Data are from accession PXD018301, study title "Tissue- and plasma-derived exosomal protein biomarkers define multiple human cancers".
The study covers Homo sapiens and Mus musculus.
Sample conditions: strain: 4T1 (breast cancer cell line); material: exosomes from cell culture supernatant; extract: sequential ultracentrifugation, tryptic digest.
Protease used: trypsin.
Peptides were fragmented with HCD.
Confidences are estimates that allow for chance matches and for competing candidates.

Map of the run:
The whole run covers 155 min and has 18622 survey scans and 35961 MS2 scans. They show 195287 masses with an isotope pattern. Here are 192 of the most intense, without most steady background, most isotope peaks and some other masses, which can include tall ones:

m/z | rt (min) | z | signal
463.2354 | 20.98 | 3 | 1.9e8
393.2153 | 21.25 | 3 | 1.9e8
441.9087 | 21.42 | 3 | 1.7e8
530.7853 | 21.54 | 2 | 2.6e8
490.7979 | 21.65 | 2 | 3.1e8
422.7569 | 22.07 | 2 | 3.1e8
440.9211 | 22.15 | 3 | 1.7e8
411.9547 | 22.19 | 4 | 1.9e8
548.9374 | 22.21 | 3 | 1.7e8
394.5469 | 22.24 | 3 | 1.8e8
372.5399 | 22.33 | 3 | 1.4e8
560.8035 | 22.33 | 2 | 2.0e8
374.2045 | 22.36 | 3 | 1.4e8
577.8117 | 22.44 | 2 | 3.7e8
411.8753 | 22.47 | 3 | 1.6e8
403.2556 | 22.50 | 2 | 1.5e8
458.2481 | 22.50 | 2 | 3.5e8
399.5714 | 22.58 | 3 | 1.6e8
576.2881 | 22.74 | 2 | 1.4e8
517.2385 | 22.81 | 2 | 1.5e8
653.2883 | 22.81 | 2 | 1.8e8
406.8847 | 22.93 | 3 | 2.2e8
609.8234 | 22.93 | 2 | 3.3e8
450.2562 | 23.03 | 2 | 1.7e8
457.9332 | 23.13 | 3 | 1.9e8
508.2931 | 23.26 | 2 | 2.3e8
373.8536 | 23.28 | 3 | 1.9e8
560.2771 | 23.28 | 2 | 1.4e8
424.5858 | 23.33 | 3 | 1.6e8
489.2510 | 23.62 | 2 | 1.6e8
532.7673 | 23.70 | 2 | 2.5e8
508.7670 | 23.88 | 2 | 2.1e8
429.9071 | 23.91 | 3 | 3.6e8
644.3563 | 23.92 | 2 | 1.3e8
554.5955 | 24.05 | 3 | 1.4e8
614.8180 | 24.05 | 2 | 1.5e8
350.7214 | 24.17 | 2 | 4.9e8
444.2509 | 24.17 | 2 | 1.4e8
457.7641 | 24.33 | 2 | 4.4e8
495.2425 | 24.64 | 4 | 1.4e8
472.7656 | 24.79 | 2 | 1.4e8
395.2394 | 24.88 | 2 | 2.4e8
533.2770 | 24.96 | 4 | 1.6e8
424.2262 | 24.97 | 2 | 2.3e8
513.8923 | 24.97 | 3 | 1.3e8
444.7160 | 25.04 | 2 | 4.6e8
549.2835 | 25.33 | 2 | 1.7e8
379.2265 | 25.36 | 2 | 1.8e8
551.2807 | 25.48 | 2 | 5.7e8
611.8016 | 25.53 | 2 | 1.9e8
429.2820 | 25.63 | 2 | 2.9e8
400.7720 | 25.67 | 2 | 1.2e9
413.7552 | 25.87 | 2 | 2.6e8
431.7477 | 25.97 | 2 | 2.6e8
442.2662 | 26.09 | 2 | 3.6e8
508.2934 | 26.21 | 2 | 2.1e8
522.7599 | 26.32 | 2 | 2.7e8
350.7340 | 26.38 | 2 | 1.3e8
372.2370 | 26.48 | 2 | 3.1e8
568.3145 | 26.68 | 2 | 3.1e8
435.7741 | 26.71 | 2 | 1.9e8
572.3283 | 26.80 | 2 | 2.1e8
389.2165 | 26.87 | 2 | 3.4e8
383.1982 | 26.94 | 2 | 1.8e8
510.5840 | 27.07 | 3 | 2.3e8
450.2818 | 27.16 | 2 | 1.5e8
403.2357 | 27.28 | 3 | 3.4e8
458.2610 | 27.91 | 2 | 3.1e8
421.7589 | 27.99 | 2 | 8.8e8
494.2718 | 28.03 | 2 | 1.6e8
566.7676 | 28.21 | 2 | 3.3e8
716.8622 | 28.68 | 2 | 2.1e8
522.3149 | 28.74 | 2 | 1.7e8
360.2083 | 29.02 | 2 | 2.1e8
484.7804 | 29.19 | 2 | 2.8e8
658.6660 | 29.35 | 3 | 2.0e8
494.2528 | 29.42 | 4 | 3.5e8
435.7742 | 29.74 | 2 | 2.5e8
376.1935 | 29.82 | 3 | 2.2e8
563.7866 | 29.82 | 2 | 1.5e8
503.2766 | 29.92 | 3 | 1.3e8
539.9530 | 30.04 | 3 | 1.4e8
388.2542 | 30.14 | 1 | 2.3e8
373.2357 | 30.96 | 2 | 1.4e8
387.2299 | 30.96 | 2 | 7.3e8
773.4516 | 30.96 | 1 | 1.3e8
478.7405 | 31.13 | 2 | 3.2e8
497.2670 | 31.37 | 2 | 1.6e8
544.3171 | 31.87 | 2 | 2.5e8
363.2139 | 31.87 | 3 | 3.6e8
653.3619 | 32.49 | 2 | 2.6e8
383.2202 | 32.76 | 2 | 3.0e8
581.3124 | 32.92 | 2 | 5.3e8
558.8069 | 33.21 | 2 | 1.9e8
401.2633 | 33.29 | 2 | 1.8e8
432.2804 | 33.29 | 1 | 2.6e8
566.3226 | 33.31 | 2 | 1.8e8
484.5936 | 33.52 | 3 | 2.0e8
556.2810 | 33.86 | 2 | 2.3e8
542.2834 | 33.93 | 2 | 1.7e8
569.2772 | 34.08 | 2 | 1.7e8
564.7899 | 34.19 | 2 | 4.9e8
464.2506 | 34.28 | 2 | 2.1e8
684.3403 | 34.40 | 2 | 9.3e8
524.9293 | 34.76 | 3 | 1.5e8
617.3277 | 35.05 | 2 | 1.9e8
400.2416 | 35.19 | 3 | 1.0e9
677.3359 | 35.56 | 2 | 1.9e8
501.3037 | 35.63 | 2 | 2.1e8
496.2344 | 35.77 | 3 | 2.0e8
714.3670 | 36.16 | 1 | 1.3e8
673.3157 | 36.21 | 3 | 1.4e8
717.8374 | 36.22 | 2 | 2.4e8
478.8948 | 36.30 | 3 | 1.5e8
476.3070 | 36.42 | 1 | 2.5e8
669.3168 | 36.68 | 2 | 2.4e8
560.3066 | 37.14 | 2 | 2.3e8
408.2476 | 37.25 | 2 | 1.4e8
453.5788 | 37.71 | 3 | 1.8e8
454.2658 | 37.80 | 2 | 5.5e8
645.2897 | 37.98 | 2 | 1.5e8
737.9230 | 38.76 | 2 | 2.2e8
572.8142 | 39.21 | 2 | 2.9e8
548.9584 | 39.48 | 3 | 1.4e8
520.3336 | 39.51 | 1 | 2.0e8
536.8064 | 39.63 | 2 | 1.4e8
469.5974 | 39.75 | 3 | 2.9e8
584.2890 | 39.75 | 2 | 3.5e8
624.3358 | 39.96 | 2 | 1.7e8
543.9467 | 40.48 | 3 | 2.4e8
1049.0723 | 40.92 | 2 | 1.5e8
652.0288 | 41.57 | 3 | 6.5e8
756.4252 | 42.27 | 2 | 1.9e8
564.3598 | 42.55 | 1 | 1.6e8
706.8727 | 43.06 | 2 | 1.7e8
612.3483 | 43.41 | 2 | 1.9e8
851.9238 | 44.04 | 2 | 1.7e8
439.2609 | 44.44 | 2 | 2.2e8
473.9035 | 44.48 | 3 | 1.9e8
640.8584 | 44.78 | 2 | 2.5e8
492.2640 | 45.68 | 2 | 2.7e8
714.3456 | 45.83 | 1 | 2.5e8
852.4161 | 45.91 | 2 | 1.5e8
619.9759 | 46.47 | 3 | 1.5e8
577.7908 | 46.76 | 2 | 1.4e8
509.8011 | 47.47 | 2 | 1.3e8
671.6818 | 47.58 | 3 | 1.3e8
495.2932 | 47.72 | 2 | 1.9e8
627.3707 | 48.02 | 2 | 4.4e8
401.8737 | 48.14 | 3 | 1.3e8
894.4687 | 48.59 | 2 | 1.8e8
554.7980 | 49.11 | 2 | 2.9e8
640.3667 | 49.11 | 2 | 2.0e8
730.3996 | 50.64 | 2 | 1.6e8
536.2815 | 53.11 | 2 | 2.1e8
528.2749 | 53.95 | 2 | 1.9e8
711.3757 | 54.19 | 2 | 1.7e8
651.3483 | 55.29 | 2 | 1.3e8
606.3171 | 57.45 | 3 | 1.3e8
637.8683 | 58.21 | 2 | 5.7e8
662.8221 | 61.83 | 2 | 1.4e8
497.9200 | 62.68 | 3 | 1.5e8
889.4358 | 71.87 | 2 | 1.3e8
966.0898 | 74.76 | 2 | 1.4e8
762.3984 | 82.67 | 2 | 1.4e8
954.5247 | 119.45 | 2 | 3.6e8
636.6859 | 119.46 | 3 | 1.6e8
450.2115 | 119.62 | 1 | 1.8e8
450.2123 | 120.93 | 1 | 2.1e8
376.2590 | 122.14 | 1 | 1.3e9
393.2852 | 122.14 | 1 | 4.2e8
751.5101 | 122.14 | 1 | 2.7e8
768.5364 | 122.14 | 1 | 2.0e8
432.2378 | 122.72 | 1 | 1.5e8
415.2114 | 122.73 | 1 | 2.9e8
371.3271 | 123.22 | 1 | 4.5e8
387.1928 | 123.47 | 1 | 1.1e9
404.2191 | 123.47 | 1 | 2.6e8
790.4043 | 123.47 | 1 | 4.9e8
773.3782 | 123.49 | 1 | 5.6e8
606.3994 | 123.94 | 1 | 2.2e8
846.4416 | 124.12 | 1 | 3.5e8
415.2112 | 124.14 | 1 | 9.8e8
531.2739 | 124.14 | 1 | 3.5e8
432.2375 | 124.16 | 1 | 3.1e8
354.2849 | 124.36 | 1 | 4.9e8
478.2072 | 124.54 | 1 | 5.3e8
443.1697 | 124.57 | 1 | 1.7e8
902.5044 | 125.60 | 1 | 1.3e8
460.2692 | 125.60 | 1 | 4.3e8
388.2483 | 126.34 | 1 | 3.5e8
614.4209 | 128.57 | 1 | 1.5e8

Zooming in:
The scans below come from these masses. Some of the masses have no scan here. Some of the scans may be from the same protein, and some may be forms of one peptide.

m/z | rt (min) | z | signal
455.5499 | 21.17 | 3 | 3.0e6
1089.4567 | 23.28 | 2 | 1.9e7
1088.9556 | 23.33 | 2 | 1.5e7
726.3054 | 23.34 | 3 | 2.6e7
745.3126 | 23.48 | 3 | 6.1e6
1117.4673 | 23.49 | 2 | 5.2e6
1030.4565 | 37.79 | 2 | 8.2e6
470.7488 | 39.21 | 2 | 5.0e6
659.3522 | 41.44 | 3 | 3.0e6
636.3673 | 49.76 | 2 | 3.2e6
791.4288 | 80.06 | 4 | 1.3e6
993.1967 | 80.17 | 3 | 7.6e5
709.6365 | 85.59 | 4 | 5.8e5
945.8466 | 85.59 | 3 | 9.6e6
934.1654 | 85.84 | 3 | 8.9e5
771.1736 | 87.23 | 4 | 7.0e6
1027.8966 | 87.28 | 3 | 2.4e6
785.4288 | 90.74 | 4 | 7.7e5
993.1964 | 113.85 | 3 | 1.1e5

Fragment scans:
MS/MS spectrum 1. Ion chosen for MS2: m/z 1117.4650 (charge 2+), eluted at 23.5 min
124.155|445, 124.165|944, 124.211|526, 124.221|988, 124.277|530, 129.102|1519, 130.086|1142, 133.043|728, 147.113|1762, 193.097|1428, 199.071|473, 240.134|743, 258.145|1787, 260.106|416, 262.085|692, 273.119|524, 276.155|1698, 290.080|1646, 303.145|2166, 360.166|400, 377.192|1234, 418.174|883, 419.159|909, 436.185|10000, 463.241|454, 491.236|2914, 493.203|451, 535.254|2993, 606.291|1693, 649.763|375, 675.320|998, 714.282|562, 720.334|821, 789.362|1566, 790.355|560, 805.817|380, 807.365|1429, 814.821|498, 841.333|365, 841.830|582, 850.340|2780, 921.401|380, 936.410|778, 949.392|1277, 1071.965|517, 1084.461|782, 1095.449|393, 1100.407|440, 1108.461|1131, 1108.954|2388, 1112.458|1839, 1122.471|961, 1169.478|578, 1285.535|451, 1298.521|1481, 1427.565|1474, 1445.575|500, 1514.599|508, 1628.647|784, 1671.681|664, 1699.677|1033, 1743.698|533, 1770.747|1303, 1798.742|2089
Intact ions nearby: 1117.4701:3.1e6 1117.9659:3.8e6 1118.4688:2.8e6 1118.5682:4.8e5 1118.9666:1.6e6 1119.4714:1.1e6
Assignments:
147.113  y1 +K
276.155  y2 +E
436.185  y3 +C(cam)
535.254  y4 +V
606.291  y5 +A
720.334  y6 +N
807.365  y7 +S
936.410  y8 +E
1122.471  y10 +GE
1285.535  y11 +Y
1445.575  y12 +C(cam)
1743.698  y15 +PSN
377.192  b2 +(cam)-YR
491.236  b3 +N
675.320  b5 +PS
789.362  b6 +N
949.392  b7 +C(cam)
1112.458  b8 +Y
1169.478  b9 +G
1298.521  b10 +E
649.763  b10++
1427.565  b11 +E
714.282  b11++
1514.599  b12 +S
1628.647  b13 +N
814.821  b13++
1699.677  b14 +A
850.340  b14++
1798.742  b15 +V
129.102  y1-H2O
130.086  y1-NH3
258.145  y2-H2O
418.174  y3-H2O
419.159  y3-NH3
360.166  b2-NH3
805.817  b13-H2O++
841.333  b14-H2O++
841.830  b14-NH3++
193.097  a1
463.241  a3
921.401  a7
1084.461  a8
1671.681  a14
1770.747  a15
1108.461  parent-H2O++
1108.954  parent-NH3++
260.106  internal VC(cam)
262.085  internal C(cam)E-CO
273.119  internal SNA
290.080  internal C(cam)E
133.043  imm C(cam)
Peptide call: (cam)-YRNPSNC(cam)YGEESNAVC(cam)EK
Est. probability: 65%
Other possibilities: none

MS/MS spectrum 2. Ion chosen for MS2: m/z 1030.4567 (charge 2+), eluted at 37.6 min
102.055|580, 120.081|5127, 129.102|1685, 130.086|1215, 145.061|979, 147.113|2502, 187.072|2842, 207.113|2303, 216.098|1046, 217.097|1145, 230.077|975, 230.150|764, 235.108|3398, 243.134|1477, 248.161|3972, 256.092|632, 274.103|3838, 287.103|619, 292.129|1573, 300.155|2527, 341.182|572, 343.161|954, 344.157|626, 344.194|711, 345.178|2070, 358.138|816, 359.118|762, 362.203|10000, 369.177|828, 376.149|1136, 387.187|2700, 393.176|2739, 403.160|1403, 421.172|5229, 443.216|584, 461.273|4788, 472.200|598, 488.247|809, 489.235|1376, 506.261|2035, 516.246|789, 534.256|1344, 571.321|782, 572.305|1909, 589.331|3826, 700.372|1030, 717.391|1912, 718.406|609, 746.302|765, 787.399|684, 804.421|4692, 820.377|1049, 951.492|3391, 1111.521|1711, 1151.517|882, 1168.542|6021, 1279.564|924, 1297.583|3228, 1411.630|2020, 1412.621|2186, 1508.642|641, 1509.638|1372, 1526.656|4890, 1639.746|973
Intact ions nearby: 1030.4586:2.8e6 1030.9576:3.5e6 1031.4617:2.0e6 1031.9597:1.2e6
Assignments:
147.113  y1 +K
248.161  y2 +T
362.203  y3 +N
461.273  y4 +V
589.331  y5 +Q
717.391  y6 +Q
804.421  y7 +S
951.492  y8 +F
1111.521  y9 +C(cam)
1168.542  y10 +G
1297.583  y11 +E
1411.630  y12 +N
1526.656  y13 +N(deam)
1639.746  y14 +L
820.377  y14++
235.108  b2 +FS
292.129  b3 +G
421.172  b4 +E
534.256  b5 +L
129.102  y1-H2O
130.086  y1-NH3
230.150  y2-H2O
344.194  y3-H2O
345.178  y3-NH3
571.321  y5-H2O
572.305  y5-NH3
787.399  y7-NH3
1151.517  y10-NH3
1279.564  y11-H2O
1508.642  y13-H2O
1509.638  y13-NH3
217.097  b2-H2O
403.160  b4-H2O
516.246  b5-H2O
746.302  b7-NH3
207.113  a2
393.176  a4
506.261  a5
145.061  internal SG
187.072  internal GE
216.098  internal SQ
230.077  internal N(deam)N
243.134  internal EL
256.092  internal SGE-H2O
274.103  internal SGE
300.155  internal GEL
343.161  internal LN(deam)N
344.157  internal SQQ
359.118  internal N(deam)NE
387.187  internal SGEL
472.200  internal ELN(deam)N
102.055  imm E
120.081  imm F
1412.621  y12 M+1
Peptide call: FSGELN(deam)NEGC(cam)FSQQVNTK
Est. probability: 50%
Other possibilities: FSGELNN(deam)EGC(cam)FSQQVNTK (prob. 45%)

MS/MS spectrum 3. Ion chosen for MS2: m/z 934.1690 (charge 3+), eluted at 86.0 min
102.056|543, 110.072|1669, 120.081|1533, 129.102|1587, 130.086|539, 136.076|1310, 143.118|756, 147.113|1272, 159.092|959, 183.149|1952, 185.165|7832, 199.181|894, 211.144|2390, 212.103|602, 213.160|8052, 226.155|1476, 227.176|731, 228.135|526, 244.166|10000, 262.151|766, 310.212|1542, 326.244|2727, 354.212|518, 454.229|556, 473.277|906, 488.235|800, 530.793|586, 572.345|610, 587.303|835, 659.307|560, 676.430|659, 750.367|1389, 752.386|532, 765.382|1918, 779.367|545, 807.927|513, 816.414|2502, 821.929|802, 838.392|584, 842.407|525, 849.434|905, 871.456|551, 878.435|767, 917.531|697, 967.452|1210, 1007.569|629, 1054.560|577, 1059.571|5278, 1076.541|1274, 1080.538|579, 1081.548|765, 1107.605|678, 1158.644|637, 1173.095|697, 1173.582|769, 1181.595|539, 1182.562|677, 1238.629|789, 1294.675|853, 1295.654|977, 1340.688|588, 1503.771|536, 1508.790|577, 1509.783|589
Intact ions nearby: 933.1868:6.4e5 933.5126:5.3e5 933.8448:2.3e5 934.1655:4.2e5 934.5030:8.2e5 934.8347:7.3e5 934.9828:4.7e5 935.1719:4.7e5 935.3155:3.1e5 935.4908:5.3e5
Assignments:
147.113  y1 +K
244.166  y2 +P
488.235  y4 +ED
587.303  y5 +V
750.367  y6 +Y
849.434  y7 +V
1059.571  y9 +PL
1158.644  y10 +V
1181.595  y20++
1294.675  y22++ +LL
213.160  b2 +IV
326.244  b3 +L
1076.541  b9
1173.582  b10 +P
765.382  b13++ +LNE
821.929  b14++ +L
871.456  b15++ +V
1107.605  b19++
129.102  y1-H2O
130.086  y1-NH3
226.155  y2-H2O
185.165  a2
183.149  internal PL-CO
199.181  internal LL-CO
211.144  internal PL
227.176  internal LL
228.135  internal LN
310.212  internal LVP
454.229  internal PLNE
473.277  internal PLVY
572.345  internal PLVYV
102.056  imm E
110.072  imm H
120.081  imm F
136.076  imm Y
Peptide call: IVLLDESFHPLNELVPLVYVEDPK + a sodium ion in place of a proton (+21.982 Da) (site open)
Est. probability: 90%
Other possibilities: none

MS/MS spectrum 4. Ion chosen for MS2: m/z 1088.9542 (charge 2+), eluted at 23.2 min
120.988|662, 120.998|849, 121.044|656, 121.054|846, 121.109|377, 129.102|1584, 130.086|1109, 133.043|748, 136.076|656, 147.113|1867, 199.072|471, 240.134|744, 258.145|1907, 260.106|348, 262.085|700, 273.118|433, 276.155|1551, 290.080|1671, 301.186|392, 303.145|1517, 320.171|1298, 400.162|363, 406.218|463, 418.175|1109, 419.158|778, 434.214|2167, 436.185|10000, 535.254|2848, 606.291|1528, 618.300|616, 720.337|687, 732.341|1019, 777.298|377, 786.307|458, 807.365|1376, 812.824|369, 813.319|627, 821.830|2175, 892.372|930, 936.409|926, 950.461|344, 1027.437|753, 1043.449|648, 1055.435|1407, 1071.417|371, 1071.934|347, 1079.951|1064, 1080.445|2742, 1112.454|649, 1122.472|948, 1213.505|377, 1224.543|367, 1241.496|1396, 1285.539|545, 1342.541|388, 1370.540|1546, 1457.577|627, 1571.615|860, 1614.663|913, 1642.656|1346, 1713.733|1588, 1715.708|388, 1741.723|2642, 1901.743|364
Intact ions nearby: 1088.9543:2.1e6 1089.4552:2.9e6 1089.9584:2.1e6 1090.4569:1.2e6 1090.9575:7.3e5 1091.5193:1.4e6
Assignments:
147.113  y1 +K
276.155  y2 +E
436.185  y3 +C(cam)
535.254  y4 +V
606.291  y5 +A
720.337  y6 +N
807.365  y7 +S
936.409  y8 +E
1122.472  y10 +GE
1285.539  y11 +Y
320.171  b2 +YR
434.214  b3 +N
618.300  b5 +PS
732.341  b6 +N
892.372  b7 +C(cam)
1055.435  b8 +Y
1112.454  b9 +G
1241.496  b10 +E
1370.540  b11 +E
1457.577  b12 +S
1571.615  b13 +N
786.307  b13++
1642.656  b14 +A
821.830  b14++
1741.723  b15 +V
1901.743  b16 +C(cam)
129.102  y1-H2O
130.086  y1-NH3
258.145  y2-H2O
418.175  y3-H2O
419.158  y3-NH3
303.145  b2-NH3
812.824  b14-H2O++
813.319  b14-NH3++
406.218  a3
1027.437  a8
1213.505  a10
1342.541  a11
1614.663  a14
1713.733  a15
1079.951  parent-H2O++
1080.445  parent-NH3++
260.106  internal VC(cam)
262.085  internal C(cam)E-CO
273.118  internal SNA
290.080  internal C(cam)E
133.043  imm C(cam)
136.076  imm Y
Peptide call: YRNPSNC(cam)YGEESNAVC(cam)EK
Est. probability: 99%
Other possibilities: none

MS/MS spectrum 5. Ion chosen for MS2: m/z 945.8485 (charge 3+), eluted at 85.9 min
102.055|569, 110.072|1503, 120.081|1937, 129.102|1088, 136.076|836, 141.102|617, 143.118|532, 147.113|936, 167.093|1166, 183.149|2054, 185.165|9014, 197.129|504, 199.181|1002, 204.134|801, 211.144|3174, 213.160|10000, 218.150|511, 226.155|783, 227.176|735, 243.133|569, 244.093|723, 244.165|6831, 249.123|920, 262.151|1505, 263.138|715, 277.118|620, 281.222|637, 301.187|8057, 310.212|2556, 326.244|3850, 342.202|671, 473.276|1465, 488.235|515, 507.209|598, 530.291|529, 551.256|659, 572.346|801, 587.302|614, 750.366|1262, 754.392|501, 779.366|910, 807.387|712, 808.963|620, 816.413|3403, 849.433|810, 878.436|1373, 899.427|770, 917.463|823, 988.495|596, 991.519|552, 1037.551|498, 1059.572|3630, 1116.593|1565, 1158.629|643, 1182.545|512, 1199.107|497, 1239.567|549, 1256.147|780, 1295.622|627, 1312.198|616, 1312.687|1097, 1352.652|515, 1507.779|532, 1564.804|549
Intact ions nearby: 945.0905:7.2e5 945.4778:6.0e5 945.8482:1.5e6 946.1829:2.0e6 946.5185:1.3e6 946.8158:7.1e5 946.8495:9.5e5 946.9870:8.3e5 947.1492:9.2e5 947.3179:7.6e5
Assignments:
147.113  y1 +K
244.165  y2 +P
488.235  y4 +ED
587.302  y5 +V
750.366  y6 +Y
849.433  y7 +V
1059.572  y9 +PL
530.291  y9++
1199.107  y20++
1312.198  y22++ +LL
213.160  b2 +IV
326.244  b3 +L
1564.804  b13
129.102  y1-H2O
226.155  y2-H2O
1116.593  b19-NH3++
185.165  a2
183.149  internal PL-CO
197.129  internal VP
199.181  internal LL-CO
211.144  internal PL
227.176  internal LL
243.133  internal EL
244.093  internal NE
263.138  internal VY
310.212  internal LVP
342.202  internal LLD
473.276  internal PLVY
507.209  internal YVED
572.346  internal PLVYV
102.055  imm E
110.072  imm H
120.081  imm F
136.076  imm Y
Peptide call: IVLLDESFH(cam)PLNELVPLVYVEDPK
Est. probability: 30%
Other possibilities: IVLLDESFHPLNE(cam)LVPLVYVEDPK (prob. 15%); IVLLDE(cam)SFHPLNELVPLVYVEDPK (prob. 10%); IVLLD(cam)ESFHPLNELVPLVYVEDPK (prob. 10%)

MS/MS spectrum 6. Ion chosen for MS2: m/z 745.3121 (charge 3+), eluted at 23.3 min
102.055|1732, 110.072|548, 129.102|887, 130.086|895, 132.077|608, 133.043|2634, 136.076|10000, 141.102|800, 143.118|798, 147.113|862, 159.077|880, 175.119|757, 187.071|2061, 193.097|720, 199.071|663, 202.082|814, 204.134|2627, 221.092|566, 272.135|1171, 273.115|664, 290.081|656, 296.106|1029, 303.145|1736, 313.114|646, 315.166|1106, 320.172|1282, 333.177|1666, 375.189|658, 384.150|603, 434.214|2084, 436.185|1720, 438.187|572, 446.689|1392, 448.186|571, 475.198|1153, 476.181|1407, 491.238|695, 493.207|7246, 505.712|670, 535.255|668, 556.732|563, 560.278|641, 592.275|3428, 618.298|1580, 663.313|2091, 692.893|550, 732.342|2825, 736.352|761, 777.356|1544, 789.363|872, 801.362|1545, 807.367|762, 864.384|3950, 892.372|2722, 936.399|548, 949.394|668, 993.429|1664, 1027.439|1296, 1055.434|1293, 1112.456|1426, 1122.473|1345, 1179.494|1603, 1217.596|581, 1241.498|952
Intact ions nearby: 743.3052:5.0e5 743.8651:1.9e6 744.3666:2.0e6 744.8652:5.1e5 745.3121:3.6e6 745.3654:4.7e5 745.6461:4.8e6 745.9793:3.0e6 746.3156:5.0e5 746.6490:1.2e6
Compared with scan 4, this peptide measures about 57.02 Da heavier. Recurring here: that scan's b3, b5, b6, b7, b8, b9, b10 and y1. Moved by the same mass: that scan's y2 to 333.177, y3 to 493.207, y4 to 592.275, y5 to 663.313, y6 to 777.356.
Assignments:
147.113  y1 +K
333.177  y2 +E(cam)
493.207  y3 +C(cam)
592.275  y4 +V
663.313  y5 +A
777.356  y6 +N
864.384  y7 +S
993.429  y8 +E
1122.473  y9 +E
1179.494  y10 +G
320.172  b2 +YR
434.214  b3 +N
618.298  b5 +PS
732.342  b6 +N
892.372  b7 +C(cam)
446.689  b7++
1055.434  b8 +Y
1112.456  b9 +G
556.732  b9++
1241.498  b10 +E
129.102  y1-H2O
130.086  y1-NH3
315.166  y2-H2O
475.198  y3-H2O
476.181  y3-NH3
303.145  b2-NH3
1027.439  a8
159.077  internal GE-CO
187.071  internal GE
193.097  internal YG-CO
202.082  internal SN
221.092  internal YG
102.055  imm E
133.043  imm C(cam)
136.076  imm Y
Peptide call: YRNPSNC(cam)YGEESNAVC(cam)E(cam)K
Est. probability: 75%
Other possibilities: none

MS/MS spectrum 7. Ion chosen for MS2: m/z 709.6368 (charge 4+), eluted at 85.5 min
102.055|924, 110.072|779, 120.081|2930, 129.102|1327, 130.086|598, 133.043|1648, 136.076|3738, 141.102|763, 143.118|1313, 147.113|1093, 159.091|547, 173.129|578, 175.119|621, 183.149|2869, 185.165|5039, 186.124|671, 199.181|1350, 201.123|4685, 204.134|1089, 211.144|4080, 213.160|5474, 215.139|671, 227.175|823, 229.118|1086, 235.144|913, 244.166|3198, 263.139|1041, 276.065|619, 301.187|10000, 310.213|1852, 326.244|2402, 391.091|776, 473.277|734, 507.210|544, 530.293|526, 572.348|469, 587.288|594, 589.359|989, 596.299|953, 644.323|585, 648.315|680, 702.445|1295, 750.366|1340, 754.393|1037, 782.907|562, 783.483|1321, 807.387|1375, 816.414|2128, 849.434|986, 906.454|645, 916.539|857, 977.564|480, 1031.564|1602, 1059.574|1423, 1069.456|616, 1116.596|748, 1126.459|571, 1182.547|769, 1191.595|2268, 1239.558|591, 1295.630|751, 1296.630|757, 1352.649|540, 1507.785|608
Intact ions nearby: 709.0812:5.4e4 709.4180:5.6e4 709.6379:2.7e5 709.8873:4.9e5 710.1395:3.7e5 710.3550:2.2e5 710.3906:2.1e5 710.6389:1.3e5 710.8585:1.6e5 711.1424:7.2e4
Assignments:
147.113  y1 +K
244.166  y2 +P
750.366  y6
849.434  y7 +V
1059.574  y9 +PL
530.293  y9++
213.160  b2 +IV
326.244  b3 +L
782.907  b13++
129.102  y1-H2O
130.086  y1-NH3
1116.596  b19-NH3++
185.165  a2
310.213  internal LVP
473.277  internal PLVY
507.210  internal YVED
572.348  internal PLVYV
102.055  imm E
110.072  imm H
120.081  imm F
136.076  imm Y
Peptide call: IVLLDESFH(cam)PLNELVPLVYVEDPK
Est. probability: 10%
Other possibilities: IVLLDESFHPLNELVPLVYVE(cam)DPK (prob. 10%); IVLLDESFHPLNELVPLVYVED(cam)PK (prob. 10%)

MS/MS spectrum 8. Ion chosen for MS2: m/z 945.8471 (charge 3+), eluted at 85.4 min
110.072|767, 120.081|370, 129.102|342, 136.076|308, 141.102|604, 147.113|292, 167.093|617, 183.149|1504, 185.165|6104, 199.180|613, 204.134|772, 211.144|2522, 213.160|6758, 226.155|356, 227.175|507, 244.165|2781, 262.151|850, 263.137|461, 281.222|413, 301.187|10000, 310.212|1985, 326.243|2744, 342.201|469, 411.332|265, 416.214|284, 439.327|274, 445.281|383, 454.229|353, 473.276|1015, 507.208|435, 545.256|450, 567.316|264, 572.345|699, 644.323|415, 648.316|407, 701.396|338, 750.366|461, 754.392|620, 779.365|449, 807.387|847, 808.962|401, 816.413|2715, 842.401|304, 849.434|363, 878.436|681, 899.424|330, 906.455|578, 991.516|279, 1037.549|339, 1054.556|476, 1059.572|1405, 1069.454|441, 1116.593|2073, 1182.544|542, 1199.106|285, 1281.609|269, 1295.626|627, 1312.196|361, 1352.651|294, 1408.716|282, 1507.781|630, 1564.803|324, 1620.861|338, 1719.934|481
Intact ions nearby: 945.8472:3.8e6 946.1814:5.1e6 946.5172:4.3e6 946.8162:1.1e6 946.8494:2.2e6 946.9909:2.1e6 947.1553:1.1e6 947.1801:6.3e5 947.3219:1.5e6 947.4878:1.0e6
Compared with scan 3, the neutral mass is about 35.03 Da heavier. Recurring here: that scan's b2, b3, y1 and y2. Moved by the same mass, divided by the ion's charge: scan 3's y20++ to 1199.106, y22++ to 1312.196.
Assignments:
147.113  y1 +K
244.165  y2 +P
416.214  y3 +D(cam)
545.256  y4 +E
644.323  y5 +V
807.387  y6 +Y
906.455  y7 +V
1116.593  y9 +PL
1199.106  y20++
1312.196  y22++ +LL
213.160  b2 +IV
326.243  b3 +L
439.327  b4 +L
1054.556  b9
1507.781  b13
754.392  b13++
1620.861  b14 +L
1719.934  b15 +V
129.102  y1-H2O
226.155  y2-H2O
185.165  a2
411.332  a4
183.149  internal PL-CO
199.180  internal LL-CO
211.144  internal PL
227.175  internal LL
263.137  internal VY
310.212  internal LVP
342.201  internal LLD
454.229  internal PLNE
473.276  internal PLVY
567.316  internal PLNEL
572.345  internal PLVYV
110.072  imm H
120.081  imm F
136.076  imm Y
Peptide call: IVLLDESFHPLNELVPLVYVED(cam)PK
Est. probability: 70%
Other possibilities: none

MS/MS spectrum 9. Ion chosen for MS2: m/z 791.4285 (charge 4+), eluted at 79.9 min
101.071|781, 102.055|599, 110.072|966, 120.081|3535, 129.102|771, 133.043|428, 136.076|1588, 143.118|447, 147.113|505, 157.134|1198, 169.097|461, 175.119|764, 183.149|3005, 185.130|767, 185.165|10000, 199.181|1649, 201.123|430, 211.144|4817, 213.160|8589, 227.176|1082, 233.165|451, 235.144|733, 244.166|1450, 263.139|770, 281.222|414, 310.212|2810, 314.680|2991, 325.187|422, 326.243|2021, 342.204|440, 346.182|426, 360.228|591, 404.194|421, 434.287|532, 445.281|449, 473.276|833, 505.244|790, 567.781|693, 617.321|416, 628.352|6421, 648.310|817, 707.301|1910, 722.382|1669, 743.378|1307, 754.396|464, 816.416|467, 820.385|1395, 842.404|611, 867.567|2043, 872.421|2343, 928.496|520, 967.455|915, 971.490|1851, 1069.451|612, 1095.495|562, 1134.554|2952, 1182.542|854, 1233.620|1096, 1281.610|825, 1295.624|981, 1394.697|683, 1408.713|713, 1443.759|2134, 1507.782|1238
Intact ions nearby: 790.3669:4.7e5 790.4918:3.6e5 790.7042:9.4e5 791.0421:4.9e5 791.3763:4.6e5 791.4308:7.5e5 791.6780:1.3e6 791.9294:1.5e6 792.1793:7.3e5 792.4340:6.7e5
Assignments:
175.119  y1 +R
346.182  y3 +GN
628.352  y5 +PK(cam)
314.680  y5++
743.378  y6 +D
872.421  y7 +E
971.490  y8 +V
1134.554  y9 +Y
567.781  y9++
1233.620  y10 +V
617.321  y10++
1443.759  y12 +PL
722.382  y12++
213.160  b2 +IV
326.243  b3 +L
1507.782  b13
754.396  b13++
185.165  a2
183.149  internal PL-CO
199.181  internal LL-CO
211.144  internal PL
227.176  internal LL
235.144  internal VY-CO
263.139  internal VY
310.212  internal LVP
325.187  internal PLN
342.204  internal LLD
473.276  internal PLVY
102.055  imm E
110.072  imm H
120.081  imm F
136.076  imm Y
Peptide call: IVLLDESFHPLNELVPLVYVEDPK(cam)GNR
Est. probability: 40%
Other possibilities: none

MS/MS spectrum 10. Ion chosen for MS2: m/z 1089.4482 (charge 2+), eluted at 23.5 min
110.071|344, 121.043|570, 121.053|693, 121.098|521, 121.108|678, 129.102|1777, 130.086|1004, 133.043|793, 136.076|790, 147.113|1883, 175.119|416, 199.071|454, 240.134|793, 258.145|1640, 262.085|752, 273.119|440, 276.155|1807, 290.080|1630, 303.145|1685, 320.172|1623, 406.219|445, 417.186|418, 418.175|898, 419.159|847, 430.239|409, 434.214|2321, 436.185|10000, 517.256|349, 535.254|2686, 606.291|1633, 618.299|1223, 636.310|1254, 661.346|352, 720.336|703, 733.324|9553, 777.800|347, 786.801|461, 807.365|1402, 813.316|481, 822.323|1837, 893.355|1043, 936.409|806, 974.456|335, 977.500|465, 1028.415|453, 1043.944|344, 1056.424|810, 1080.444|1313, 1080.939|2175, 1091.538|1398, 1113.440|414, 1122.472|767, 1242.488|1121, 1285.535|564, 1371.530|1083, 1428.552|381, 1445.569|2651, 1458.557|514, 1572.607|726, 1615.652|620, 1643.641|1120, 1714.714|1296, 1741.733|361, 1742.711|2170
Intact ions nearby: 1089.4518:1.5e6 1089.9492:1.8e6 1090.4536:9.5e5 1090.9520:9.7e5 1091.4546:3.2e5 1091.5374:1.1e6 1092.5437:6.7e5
Compared with scan 4, the neutral mass is about 0.99 Da heavier. Shared peaks include scan 4's y3, y4, y5, y6, y7, y8, y10 and y11. Moved by the same mass: that scan's b6 to 733.324, b7 to 893.355, b8 to 1056.424, b9 to 1113.440, b10 to 1242.488.
Assignments:
147.113  y1 +K
276.155  y2 +E
436.185  y3 +C(cam)
535.254  y4 +V
606.291  y5 +A
720.336  y6 +N
807.365  y7 +S
936.409  y8 +E
1122.472  y10 +GE
1285.535  y11 +Y
1445.569  y12 +C(cam)
320.172  b2 +YR
434.214  b3 +N
618.299  b5 +PS
733.324  b6 +N(deam)
893.355  b7 +C(cam)
1056.424  b8 +Y
1113.440  b9 +G
1242.488  b10 +E
1371.530  b11 +E
1458.557  b12 +S
1572.607  b13 +N
786.801  b13++
1643.641  b14 +A
822.323  b14++
1742.711  b15 +V
129.102  y1-H2O
130.086  y1-NH3
258.145  y2-H2O
418.175  y3-H2O
419.159  y3-NH3
1428.552  y12-NH3
303.145  b2-NH3
417.186  b3-NH3
777.800  b13-H2O++
813.316  b14-H2O++
406.219  a3
1615.652  a14
1714.714  a15
1080.444  parent-H2O++
1080.939  parent-NH3++
262.085  internal C(cam)E-CO
273.119  internal SNA
290.080  internal C(cam)E
133.043  imm C(cam)
136.076  imm Y
Peptide call: YRNPSN(deam)C(cam)YGEESNAVC(cam)EK
Est. probability: 99%
Other possibilities: none

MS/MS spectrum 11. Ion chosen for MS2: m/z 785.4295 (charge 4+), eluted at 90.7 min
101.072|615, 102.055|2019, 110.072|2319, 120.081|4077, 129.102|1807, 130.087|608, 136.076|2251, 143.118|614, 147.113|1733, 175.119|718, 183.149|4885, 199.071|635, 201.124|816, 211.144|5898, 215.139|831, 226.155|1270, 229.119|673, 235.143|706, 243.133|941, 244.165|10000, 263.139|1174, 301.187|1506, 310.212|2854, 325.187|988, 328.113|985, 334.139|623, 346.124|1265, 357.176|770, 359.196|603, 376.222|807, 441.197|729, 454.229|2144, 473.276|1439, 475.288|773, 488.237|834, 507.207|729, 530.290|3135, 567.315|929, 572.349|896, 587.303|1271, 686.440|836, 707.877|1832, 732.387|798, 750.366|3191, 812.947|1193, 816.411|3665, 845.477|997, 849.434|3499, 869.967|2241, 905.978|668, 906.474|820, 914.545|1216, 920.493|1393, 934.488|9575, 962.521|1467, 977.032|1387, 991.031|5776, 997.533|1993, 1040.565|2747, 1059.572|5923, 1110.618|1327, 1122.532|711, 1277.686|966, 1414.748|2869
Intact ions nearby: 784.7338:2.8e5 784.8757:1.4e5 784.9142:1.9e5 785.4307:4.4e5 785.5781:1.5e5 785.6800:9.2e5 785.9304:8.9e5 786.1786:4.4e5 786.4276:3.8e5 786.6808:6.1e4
Assignments:
147.113  y1 +K
244.165  y2 +P
359.196  y3 +D
488.237  y4 +E
587.303  y5 +V
750.366  y6 +Y
849.434  y7 +V
962.521  y8 +L
1059.572  y9 +P
530.290  y9++
686.440  b5
914.545  b7 +LD
1277.686  b10 +ESF
1414.748  b11 +H
707.877  b11++
812.947  b13++ +PL
869.967  b14++ +N
934.488  b15++ +E
991.031  b16++ +L
1040.565  b17++ +V
129.102  y1-H2O
130.087  y1-NH3
226.155  y2-H2O
183.149  internal PL-CO
201.124  internal LD-CO
211.144  internal PL
215.139  internal EL-CO
229.119  internal LD
235.143  internal VY-CO
243.133  internal EL
263.139  internal VY
310.212  internal LVP
325.187  internal PLN
357.176  internal LNE
376.222  internal LVY
441.197  internal VEDP
454.229  internal PLNE
473.276  internal PLVY
475.288  internal LVYV
507.207  internal YVED
567.315  internal PLNEL
102.055  imm E
110.072  imm H
120.081  imm F
136.076  imm Y
Peptide call: (cam)-FRIVLLDESFHPLNELVPLVYVEDPK
Est. probability: 35%
Other possibilities: none

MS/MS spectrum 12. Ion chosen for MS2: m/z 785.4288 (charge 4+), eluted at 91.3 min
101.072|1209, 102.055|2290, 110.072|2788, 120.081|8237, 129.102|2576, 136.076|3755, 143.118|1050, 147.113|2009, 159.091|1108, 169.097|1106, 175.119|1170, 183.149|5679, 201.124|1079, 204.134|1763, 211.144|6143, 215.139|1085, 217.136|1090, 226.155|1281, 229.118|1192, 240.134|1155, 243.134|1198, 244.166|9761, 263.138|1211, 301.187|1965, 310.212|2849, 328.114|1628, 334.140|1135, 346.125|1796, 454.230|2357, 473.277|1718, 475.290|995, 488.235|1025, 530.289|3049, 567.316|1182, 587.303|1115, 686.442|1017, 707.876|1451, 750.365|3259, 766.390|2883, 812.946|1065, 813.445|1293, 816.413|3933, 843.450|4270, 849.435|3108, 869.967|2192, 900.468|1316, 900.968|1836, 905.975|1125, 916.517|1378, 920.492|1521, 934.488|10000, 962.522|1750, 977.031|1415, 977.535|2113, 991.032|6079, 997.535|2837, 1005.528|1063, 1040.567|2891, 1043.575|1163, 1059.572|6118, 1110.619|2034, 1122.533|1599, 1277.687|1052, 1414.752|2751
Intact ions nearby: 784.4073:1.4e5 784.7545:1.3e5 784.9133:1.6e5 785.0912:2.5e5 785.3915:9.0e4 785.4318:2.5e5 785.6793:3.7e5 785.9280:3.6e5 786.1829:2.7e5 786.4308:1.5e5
Assignments:
147.113  y1 +K
244.166  y2 +P
488.235  y4 +ED
587.303  y5 +V
750.365  y6 +Y
849.435  y7 +V
962.522  y8 +L
1059.572  y9 +P
530.289  y9++
1277.687  b10
1414.752  b11 +H
707.876  b11++
812.946  b13++ +PL
869.967  b14++ +N
934.488  b15++ +E
991.032  b16++ +L
1040.567  b17++ +V
129.102  y1-H2O
226.155  y2-H2O
183.149  internal PL-CO
201.124  internal LD-CO
211.144  internal PL
215.139  internal EL-CO
229.118  internal LD
243.134  internal EL
263.138  internal VY
310.212  internal LVP
454.230  internal PLNE
473.277  internal PLVY
475.290  internal LVYV
567.316  internal PLNEL
102.055  imm E
110.072  imm H
120.081  imm F
136.076  imm Y
813.445  b13++ M+1
Peptide call: (cam)-FRIVLLDESFHPLNELVPLVYVEDPK
Est. probability: 25%
Other possibilities: FRIVLLD(cam)ESFHPLNELVPLVYVEDPK (prob. 5%); FRIVLLDE(cam)SFHPLNELVPLVYVEDPK (prob. 5%)

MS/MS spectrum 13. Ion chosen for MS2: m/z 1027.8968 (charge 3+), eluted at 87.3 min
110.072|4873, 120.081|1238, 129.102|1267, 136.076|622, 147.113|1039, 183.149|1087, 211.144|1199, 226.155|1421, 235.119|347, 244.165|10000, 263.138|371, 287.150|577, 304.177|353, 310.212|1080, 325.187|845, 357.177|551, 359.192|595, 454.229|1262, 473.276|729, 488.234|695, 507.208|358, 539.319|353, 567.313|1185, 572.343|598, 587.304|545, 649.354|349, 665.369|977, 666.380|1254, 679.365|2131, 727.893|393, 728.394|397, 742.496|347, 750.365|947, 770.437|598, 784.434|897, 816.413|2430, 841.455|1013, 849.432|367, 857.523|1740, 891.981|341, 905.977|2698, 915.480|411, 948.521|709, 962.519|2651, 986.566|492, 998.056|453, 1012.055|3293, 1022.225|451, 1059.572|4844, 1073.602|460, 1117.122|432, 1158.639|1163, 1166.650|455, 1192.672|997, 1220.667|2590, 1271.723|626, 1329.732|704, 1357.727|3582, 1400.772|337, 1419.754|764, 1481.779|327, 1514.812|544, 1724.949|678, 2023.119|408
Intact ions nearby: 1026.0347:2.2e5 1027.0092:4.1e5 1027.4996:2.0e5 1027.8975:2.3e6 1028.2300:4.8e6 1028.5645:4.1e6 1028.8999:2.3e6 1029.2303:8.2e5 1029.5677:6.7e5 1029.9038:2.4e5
Relative to scan 3, the neutral mass is about 281.18 Da heavier. Shared peaks include that scan's y1, y2, y4, y5, y6, y7, y9 and y10. Shifted by that mass, divided by the ion's charge: that scan's b9 to 1357.727 (b11 here), b13++ to 905.977 (b15++ here), b15++ to 1012.055 (b17++ here).
Assignments:
147.113  y1 +K
244.165  y2 +P
359.192  y3 +D
488.234  y4 +E
587.304  y5 +V
750.365  y6 +Y
849.432  y7 +V
962.519  y8 +L
1059.572  y9 +P
1158.639  y10 +V
1271.723  y11 +L
1400.772  y12 +E
1514.812  y13 +N
1724.949  y15 +PL
304.177  b2 +FR
742.496  b6
857.523  b7 +D
986.566  b8 +E
1073.602  b9 +S
1220.667  b10 +F
1357.727  b11 +H
679.365  b11++
727.893  b12++ +P
784.434  b13++ +L
841.455  b14++ +N
905.977  b15++ +E
1012.055  b17++ +LV
1117.122  b19++ +PL
1166.650  b20++ +V
1419.754  b24++
129.102  y1-H2O
226.155  y2-H2O
287.150  b2-NH3
1192.672  a10
1329.732  a11
1022.225  parent-NH3+++
183.149  internal PL-CO
211.144  internal PL
235.119  internal HP
263.138  internal VY
310.212  internal LVP
325.187  internal PLN
357.177  internal LNE
454.229  internal PLNE
473.276  internal PLVY
507.208  internal YVED
567.313  internal PLNEL
572.343  internal PLVYV
666.380  internal PLNELV
110.072  imm H
120.081  imm F
136.076  imm Y
728.394  b12++ M+1
Peptide call: FRIVLLDESFHPLNELVPLVYVEDPK
Est. probability: 99%
Other possibilities: none

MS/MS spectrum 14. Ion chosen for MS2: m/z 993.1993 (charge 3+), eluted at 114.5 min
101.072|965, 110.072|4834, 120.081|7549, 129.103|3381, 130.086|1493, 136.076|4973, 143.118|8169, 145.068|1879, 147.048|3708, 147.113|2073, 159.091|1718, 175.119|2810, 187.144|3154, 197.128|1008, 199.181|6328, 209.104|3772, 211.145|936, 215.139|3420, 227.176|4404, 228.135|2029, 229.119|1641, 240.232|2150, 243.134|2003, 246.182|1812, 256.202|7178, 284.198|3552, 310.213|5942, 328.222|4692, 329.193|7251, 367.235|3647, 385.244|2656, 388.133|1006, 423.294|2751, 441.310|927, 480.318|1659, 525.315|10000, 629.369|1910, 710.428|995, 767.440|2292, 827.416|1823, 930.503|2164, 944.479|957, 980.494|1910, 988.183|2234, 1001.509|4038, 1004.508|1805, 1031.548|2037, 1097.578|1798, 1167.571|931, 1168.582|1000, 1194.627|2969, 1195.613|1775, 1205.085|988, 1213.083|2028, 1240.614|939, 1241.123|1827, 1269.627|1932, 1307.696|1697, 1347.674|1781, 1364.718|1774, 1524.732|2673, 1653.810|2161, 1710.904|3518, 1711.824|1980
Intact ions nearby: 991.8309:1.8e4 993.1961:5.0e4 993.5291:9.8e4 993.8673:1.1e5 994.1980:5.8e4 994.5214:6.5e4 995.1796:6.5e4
Assignments:
175.119  y1 +R
329.193  y3 +PG
525.315  y5 +PV
710.428  y6 +K(cam)
767.440  y7 +G
930.503  y8 +Y
1031.548  y9 +T
1194.627  y10 +Y
1307.696  y11 +L
1364.718  y12 +G
1524.732  y13 +C(cam)
227.176  b2 +II
328.222  b3 +T
441.310  b4 +I
310.213  b3-H2O
423.294  b4-H2O
1653.810  b15-NH3
199.181  a2
388.133  internal EEE
101.072  imm Q
136.076  imm Y
Peptide call: IITILEEEVQVSVC(cam)GLYTYGK(cam)PVPGR
Est. probability: 90%
Other possibilities: none

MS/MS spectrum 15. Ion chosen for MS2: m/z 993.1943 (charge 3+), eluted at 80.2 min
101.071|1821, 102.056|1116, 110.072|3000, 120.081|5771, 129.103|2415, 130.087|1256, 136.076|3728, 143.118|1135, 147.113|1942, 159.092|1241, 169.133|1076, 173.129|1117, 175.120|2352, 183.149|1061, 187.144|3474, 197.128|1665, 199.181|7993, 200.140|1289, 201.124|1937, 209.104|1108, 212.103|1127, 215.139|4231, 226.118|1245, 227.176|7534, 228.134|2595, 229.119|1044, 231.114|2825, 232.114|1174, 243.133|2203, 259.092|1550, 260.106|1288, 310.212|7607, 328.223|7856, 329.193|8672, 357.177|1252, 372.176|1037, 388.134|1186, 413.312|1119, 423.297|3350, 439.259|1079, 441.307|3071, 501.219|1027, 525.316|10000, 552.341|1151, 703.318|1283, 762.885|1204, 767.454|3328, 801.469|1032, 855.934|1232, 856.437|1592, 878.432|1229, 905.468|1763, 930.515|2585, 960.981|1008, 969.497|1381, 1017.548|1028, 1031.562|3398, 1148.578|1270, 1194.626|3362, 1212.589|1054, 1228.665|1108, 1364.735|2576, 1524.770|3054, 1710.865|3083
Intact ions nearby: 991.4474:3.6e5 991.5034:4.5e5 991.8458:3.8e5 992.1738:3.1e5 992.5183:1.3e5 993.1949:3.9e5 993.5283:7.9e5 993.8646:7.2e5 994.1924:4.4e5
Same precursor as scan 14, but 34 min earlier. The peaks in common include that scan's y1, y3, y5, y7, y8, y9, y10 and y12.
Assignments:
175.120  y1 +R
329.193  y3 +PG
525.316  y5 +PV
767.454  y7 +GK(cam)
930.515  y8 +Y
1031.562  y9 +T
1194.626  y10 +Y
1364.735  y12 +GL
1524.770  y13 +C(cam)
762.885  y13++
1710.865  y15 +SV
855.934  y15++
905.468  y16++ +V
969.497  y17++ +Q
1212.589  y21++
227.176  b2 +II
328.223  b3 +T
441.307  b4 +I
960.981  y17-NH3++
310.212  b3-H2O
423.297  b4-H2O
199.181  a2
413.312  a4
169.133  internal PV-CO
187.144  internal IT-CO
197.128  internal PV
200.140  internal VQ-CO
201.124  internal EV-CO
215.139  internal IT
228.134  internal VQ
229.119  internal EV
243.133  internal LE
259.092  internal EE
260.106  internal VC(cam)
357.177  internal EVQ
372.176  internal LEE
388.134  internal EEE
501.219  internal LEEE
101.071  imm Q
102.056  imm E
136.076  imm Y
856.437  y15++ M+1
Peptide call: IITILEEEVQVSVC(cam)GLYTYGK(cam)PVPGR
Est. probability: 75%
Other possibilities: none

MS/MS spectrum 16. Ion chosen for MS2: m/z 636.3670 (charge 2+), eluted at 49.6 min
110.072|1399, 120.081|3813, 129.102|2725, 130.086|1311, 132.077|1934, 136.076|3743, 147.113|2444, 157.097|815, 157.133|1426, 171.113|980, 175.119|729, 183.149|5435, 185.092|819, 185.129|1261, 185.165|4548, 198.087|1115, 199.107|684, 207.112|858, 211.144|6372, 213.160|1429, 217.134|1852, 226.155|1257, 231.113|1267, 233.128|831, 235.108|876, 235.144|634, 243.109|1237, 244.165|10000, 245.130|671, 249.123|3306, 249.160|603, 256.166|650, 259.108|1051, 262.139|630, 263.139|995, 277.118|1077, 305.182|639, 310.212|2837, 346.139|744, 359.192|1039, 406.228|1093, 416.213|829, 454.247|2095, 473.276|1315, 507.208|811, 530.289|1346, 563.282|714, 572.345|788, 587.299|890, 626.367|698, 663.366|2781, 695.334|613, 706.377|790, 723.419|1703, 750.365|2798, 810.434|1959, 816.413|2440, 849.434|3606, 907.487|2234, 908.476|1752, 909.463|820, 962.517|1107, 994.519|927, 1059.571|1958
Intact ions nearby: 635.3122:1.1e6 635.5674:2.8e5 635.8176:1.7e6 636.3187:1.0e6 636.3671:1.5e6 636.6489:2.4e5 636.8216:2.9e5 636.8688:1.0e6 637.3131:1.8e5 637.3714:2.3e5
Compared with scan 13, the neutral mass is about 1809.95 Da lighter. Recurring here: that scan's y1, y2, y3, y5, y6, y7, y8 and y9.
Assignments:
147.113  y1 +K
244.165  y2 +P
359.192  y3 +D
587.299  y5 +VE
750.365  y6 +Y
849.434  y7 +V
962.517  y8 +L
1059.571  y9 +P
530.289  y9++
213.160  b2 +LV
310.212  b3 +P
129.102  y1-H2O
130.086  y1-NH3
226.155  y2-H2O
416.213  y7-H2O++
185.165  a2
473.276  internal PLVY
507.208  internal YVED
572.345  internal PLVYV
136.076  imm Y
Peptide call: LVPLVYVEDPK
Est. probability: 99%
Other possibilities: none

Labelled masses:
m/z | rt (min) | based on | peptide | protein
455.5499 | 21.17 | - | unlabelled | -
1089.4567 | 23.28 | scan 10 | YRNPSN(deam)C(cam)YGEESNAVC(cam)EK | A2M of Bos taurus, a contaminant
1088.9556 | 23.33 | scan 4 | YRNPSNC(cam)YGEESNAVC(cam)EK | A2M of Bos taurus, a contaminant
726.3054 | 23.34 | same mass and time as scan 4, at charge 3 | YRNPSNC(cam)YGEESNAVC(cam)EK | A2M of Bos taurus, a contaminant
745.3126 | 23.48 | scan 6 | YRNPSNC(cam)YGEESNAVC(cam)E(cam)K (uncertain) | A2M of Bos taurus, a contaminant, if the peptide is right
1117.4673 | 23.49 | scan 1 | (cam)-YRNPSNC(cam)YGEESNAVC(cam)EK (uncertain) | A2M of Bos taurus, a contaminant, if the peptide is right
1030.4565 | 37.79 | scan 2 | FSGELN(deam)NEGC(cam)FSQQVNTK (site uncertain) | A2M of Bos taurus, a contaminant
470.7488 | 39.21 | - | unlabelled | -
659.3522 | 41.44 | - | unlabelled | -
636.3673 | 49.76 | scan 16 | LVPLVYVEDPK | A2M of Bos taurus, a contaminant
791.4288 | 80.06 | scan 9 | IVLLDESFHPLNELVPLVYVEDPK(cam)GNR (only a guess) | A2M of Bos taurus, a contaminant, if the peptide is right
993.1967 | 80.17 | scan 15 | IITILEEEVQVSVC(cam)GLYTYGK(cam)PVPGR (uncertain) | A2M of Bos taurus, a contaminant, if the peptide is right
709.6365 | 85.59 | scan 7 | IVLLDESFH(cam)PLNELVPLVYVEDPK (only a guess) | A2M of Bos taurus, a contaminant, if the peptide is right
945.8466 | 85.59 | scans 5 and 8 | IVLLDESFHPLNELVPLVYVED(cam)PK (uncertain) | A2M of Bos taurus, a contaminant, if the peptide is right
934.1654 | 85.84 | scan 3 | IVLLDESFHPLNELVPLVYVEDPK and a sodium ion in place of a proton (+21.982 Da), position not fixed by the fragments | A2M of Bos taurus, a contaminant
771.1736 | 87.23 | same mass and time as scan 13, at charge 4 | FRIVLLDESFHPLNELVPLVYVEDPK | A2M of Bos taurus, a contaminant
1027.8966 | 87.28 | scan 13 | FRIVLLDESFHPLNELVPLVYVEDPK | A2M of Bos taurus, a contaminant
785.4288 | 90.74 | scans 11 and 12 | (cam)-FRIVLLDESFHPLNELVPLVYVEDPK (only a guess) | A2M of Bos taurus, a contaminant, if the peptide is right
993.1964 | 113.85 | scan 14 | IITILEEEVQVSVC(cam)GLYTYGK(cam)PVPGR | A2M of Bos taurus, a contaminant

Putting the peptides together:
- Scans 2, 3, 4, 10, 13, 14 and 16: 6 peptides of Alpha-2-macroglobulin (A2M, Q7SIH1, Bos taurus), a common contaminant. These scans cover residues 146-171, 238-263 and 272-307 of its 1510 residues. Scans 1, 5, 6, 7, 8, 9, 11, 12 and 15 may belong here too.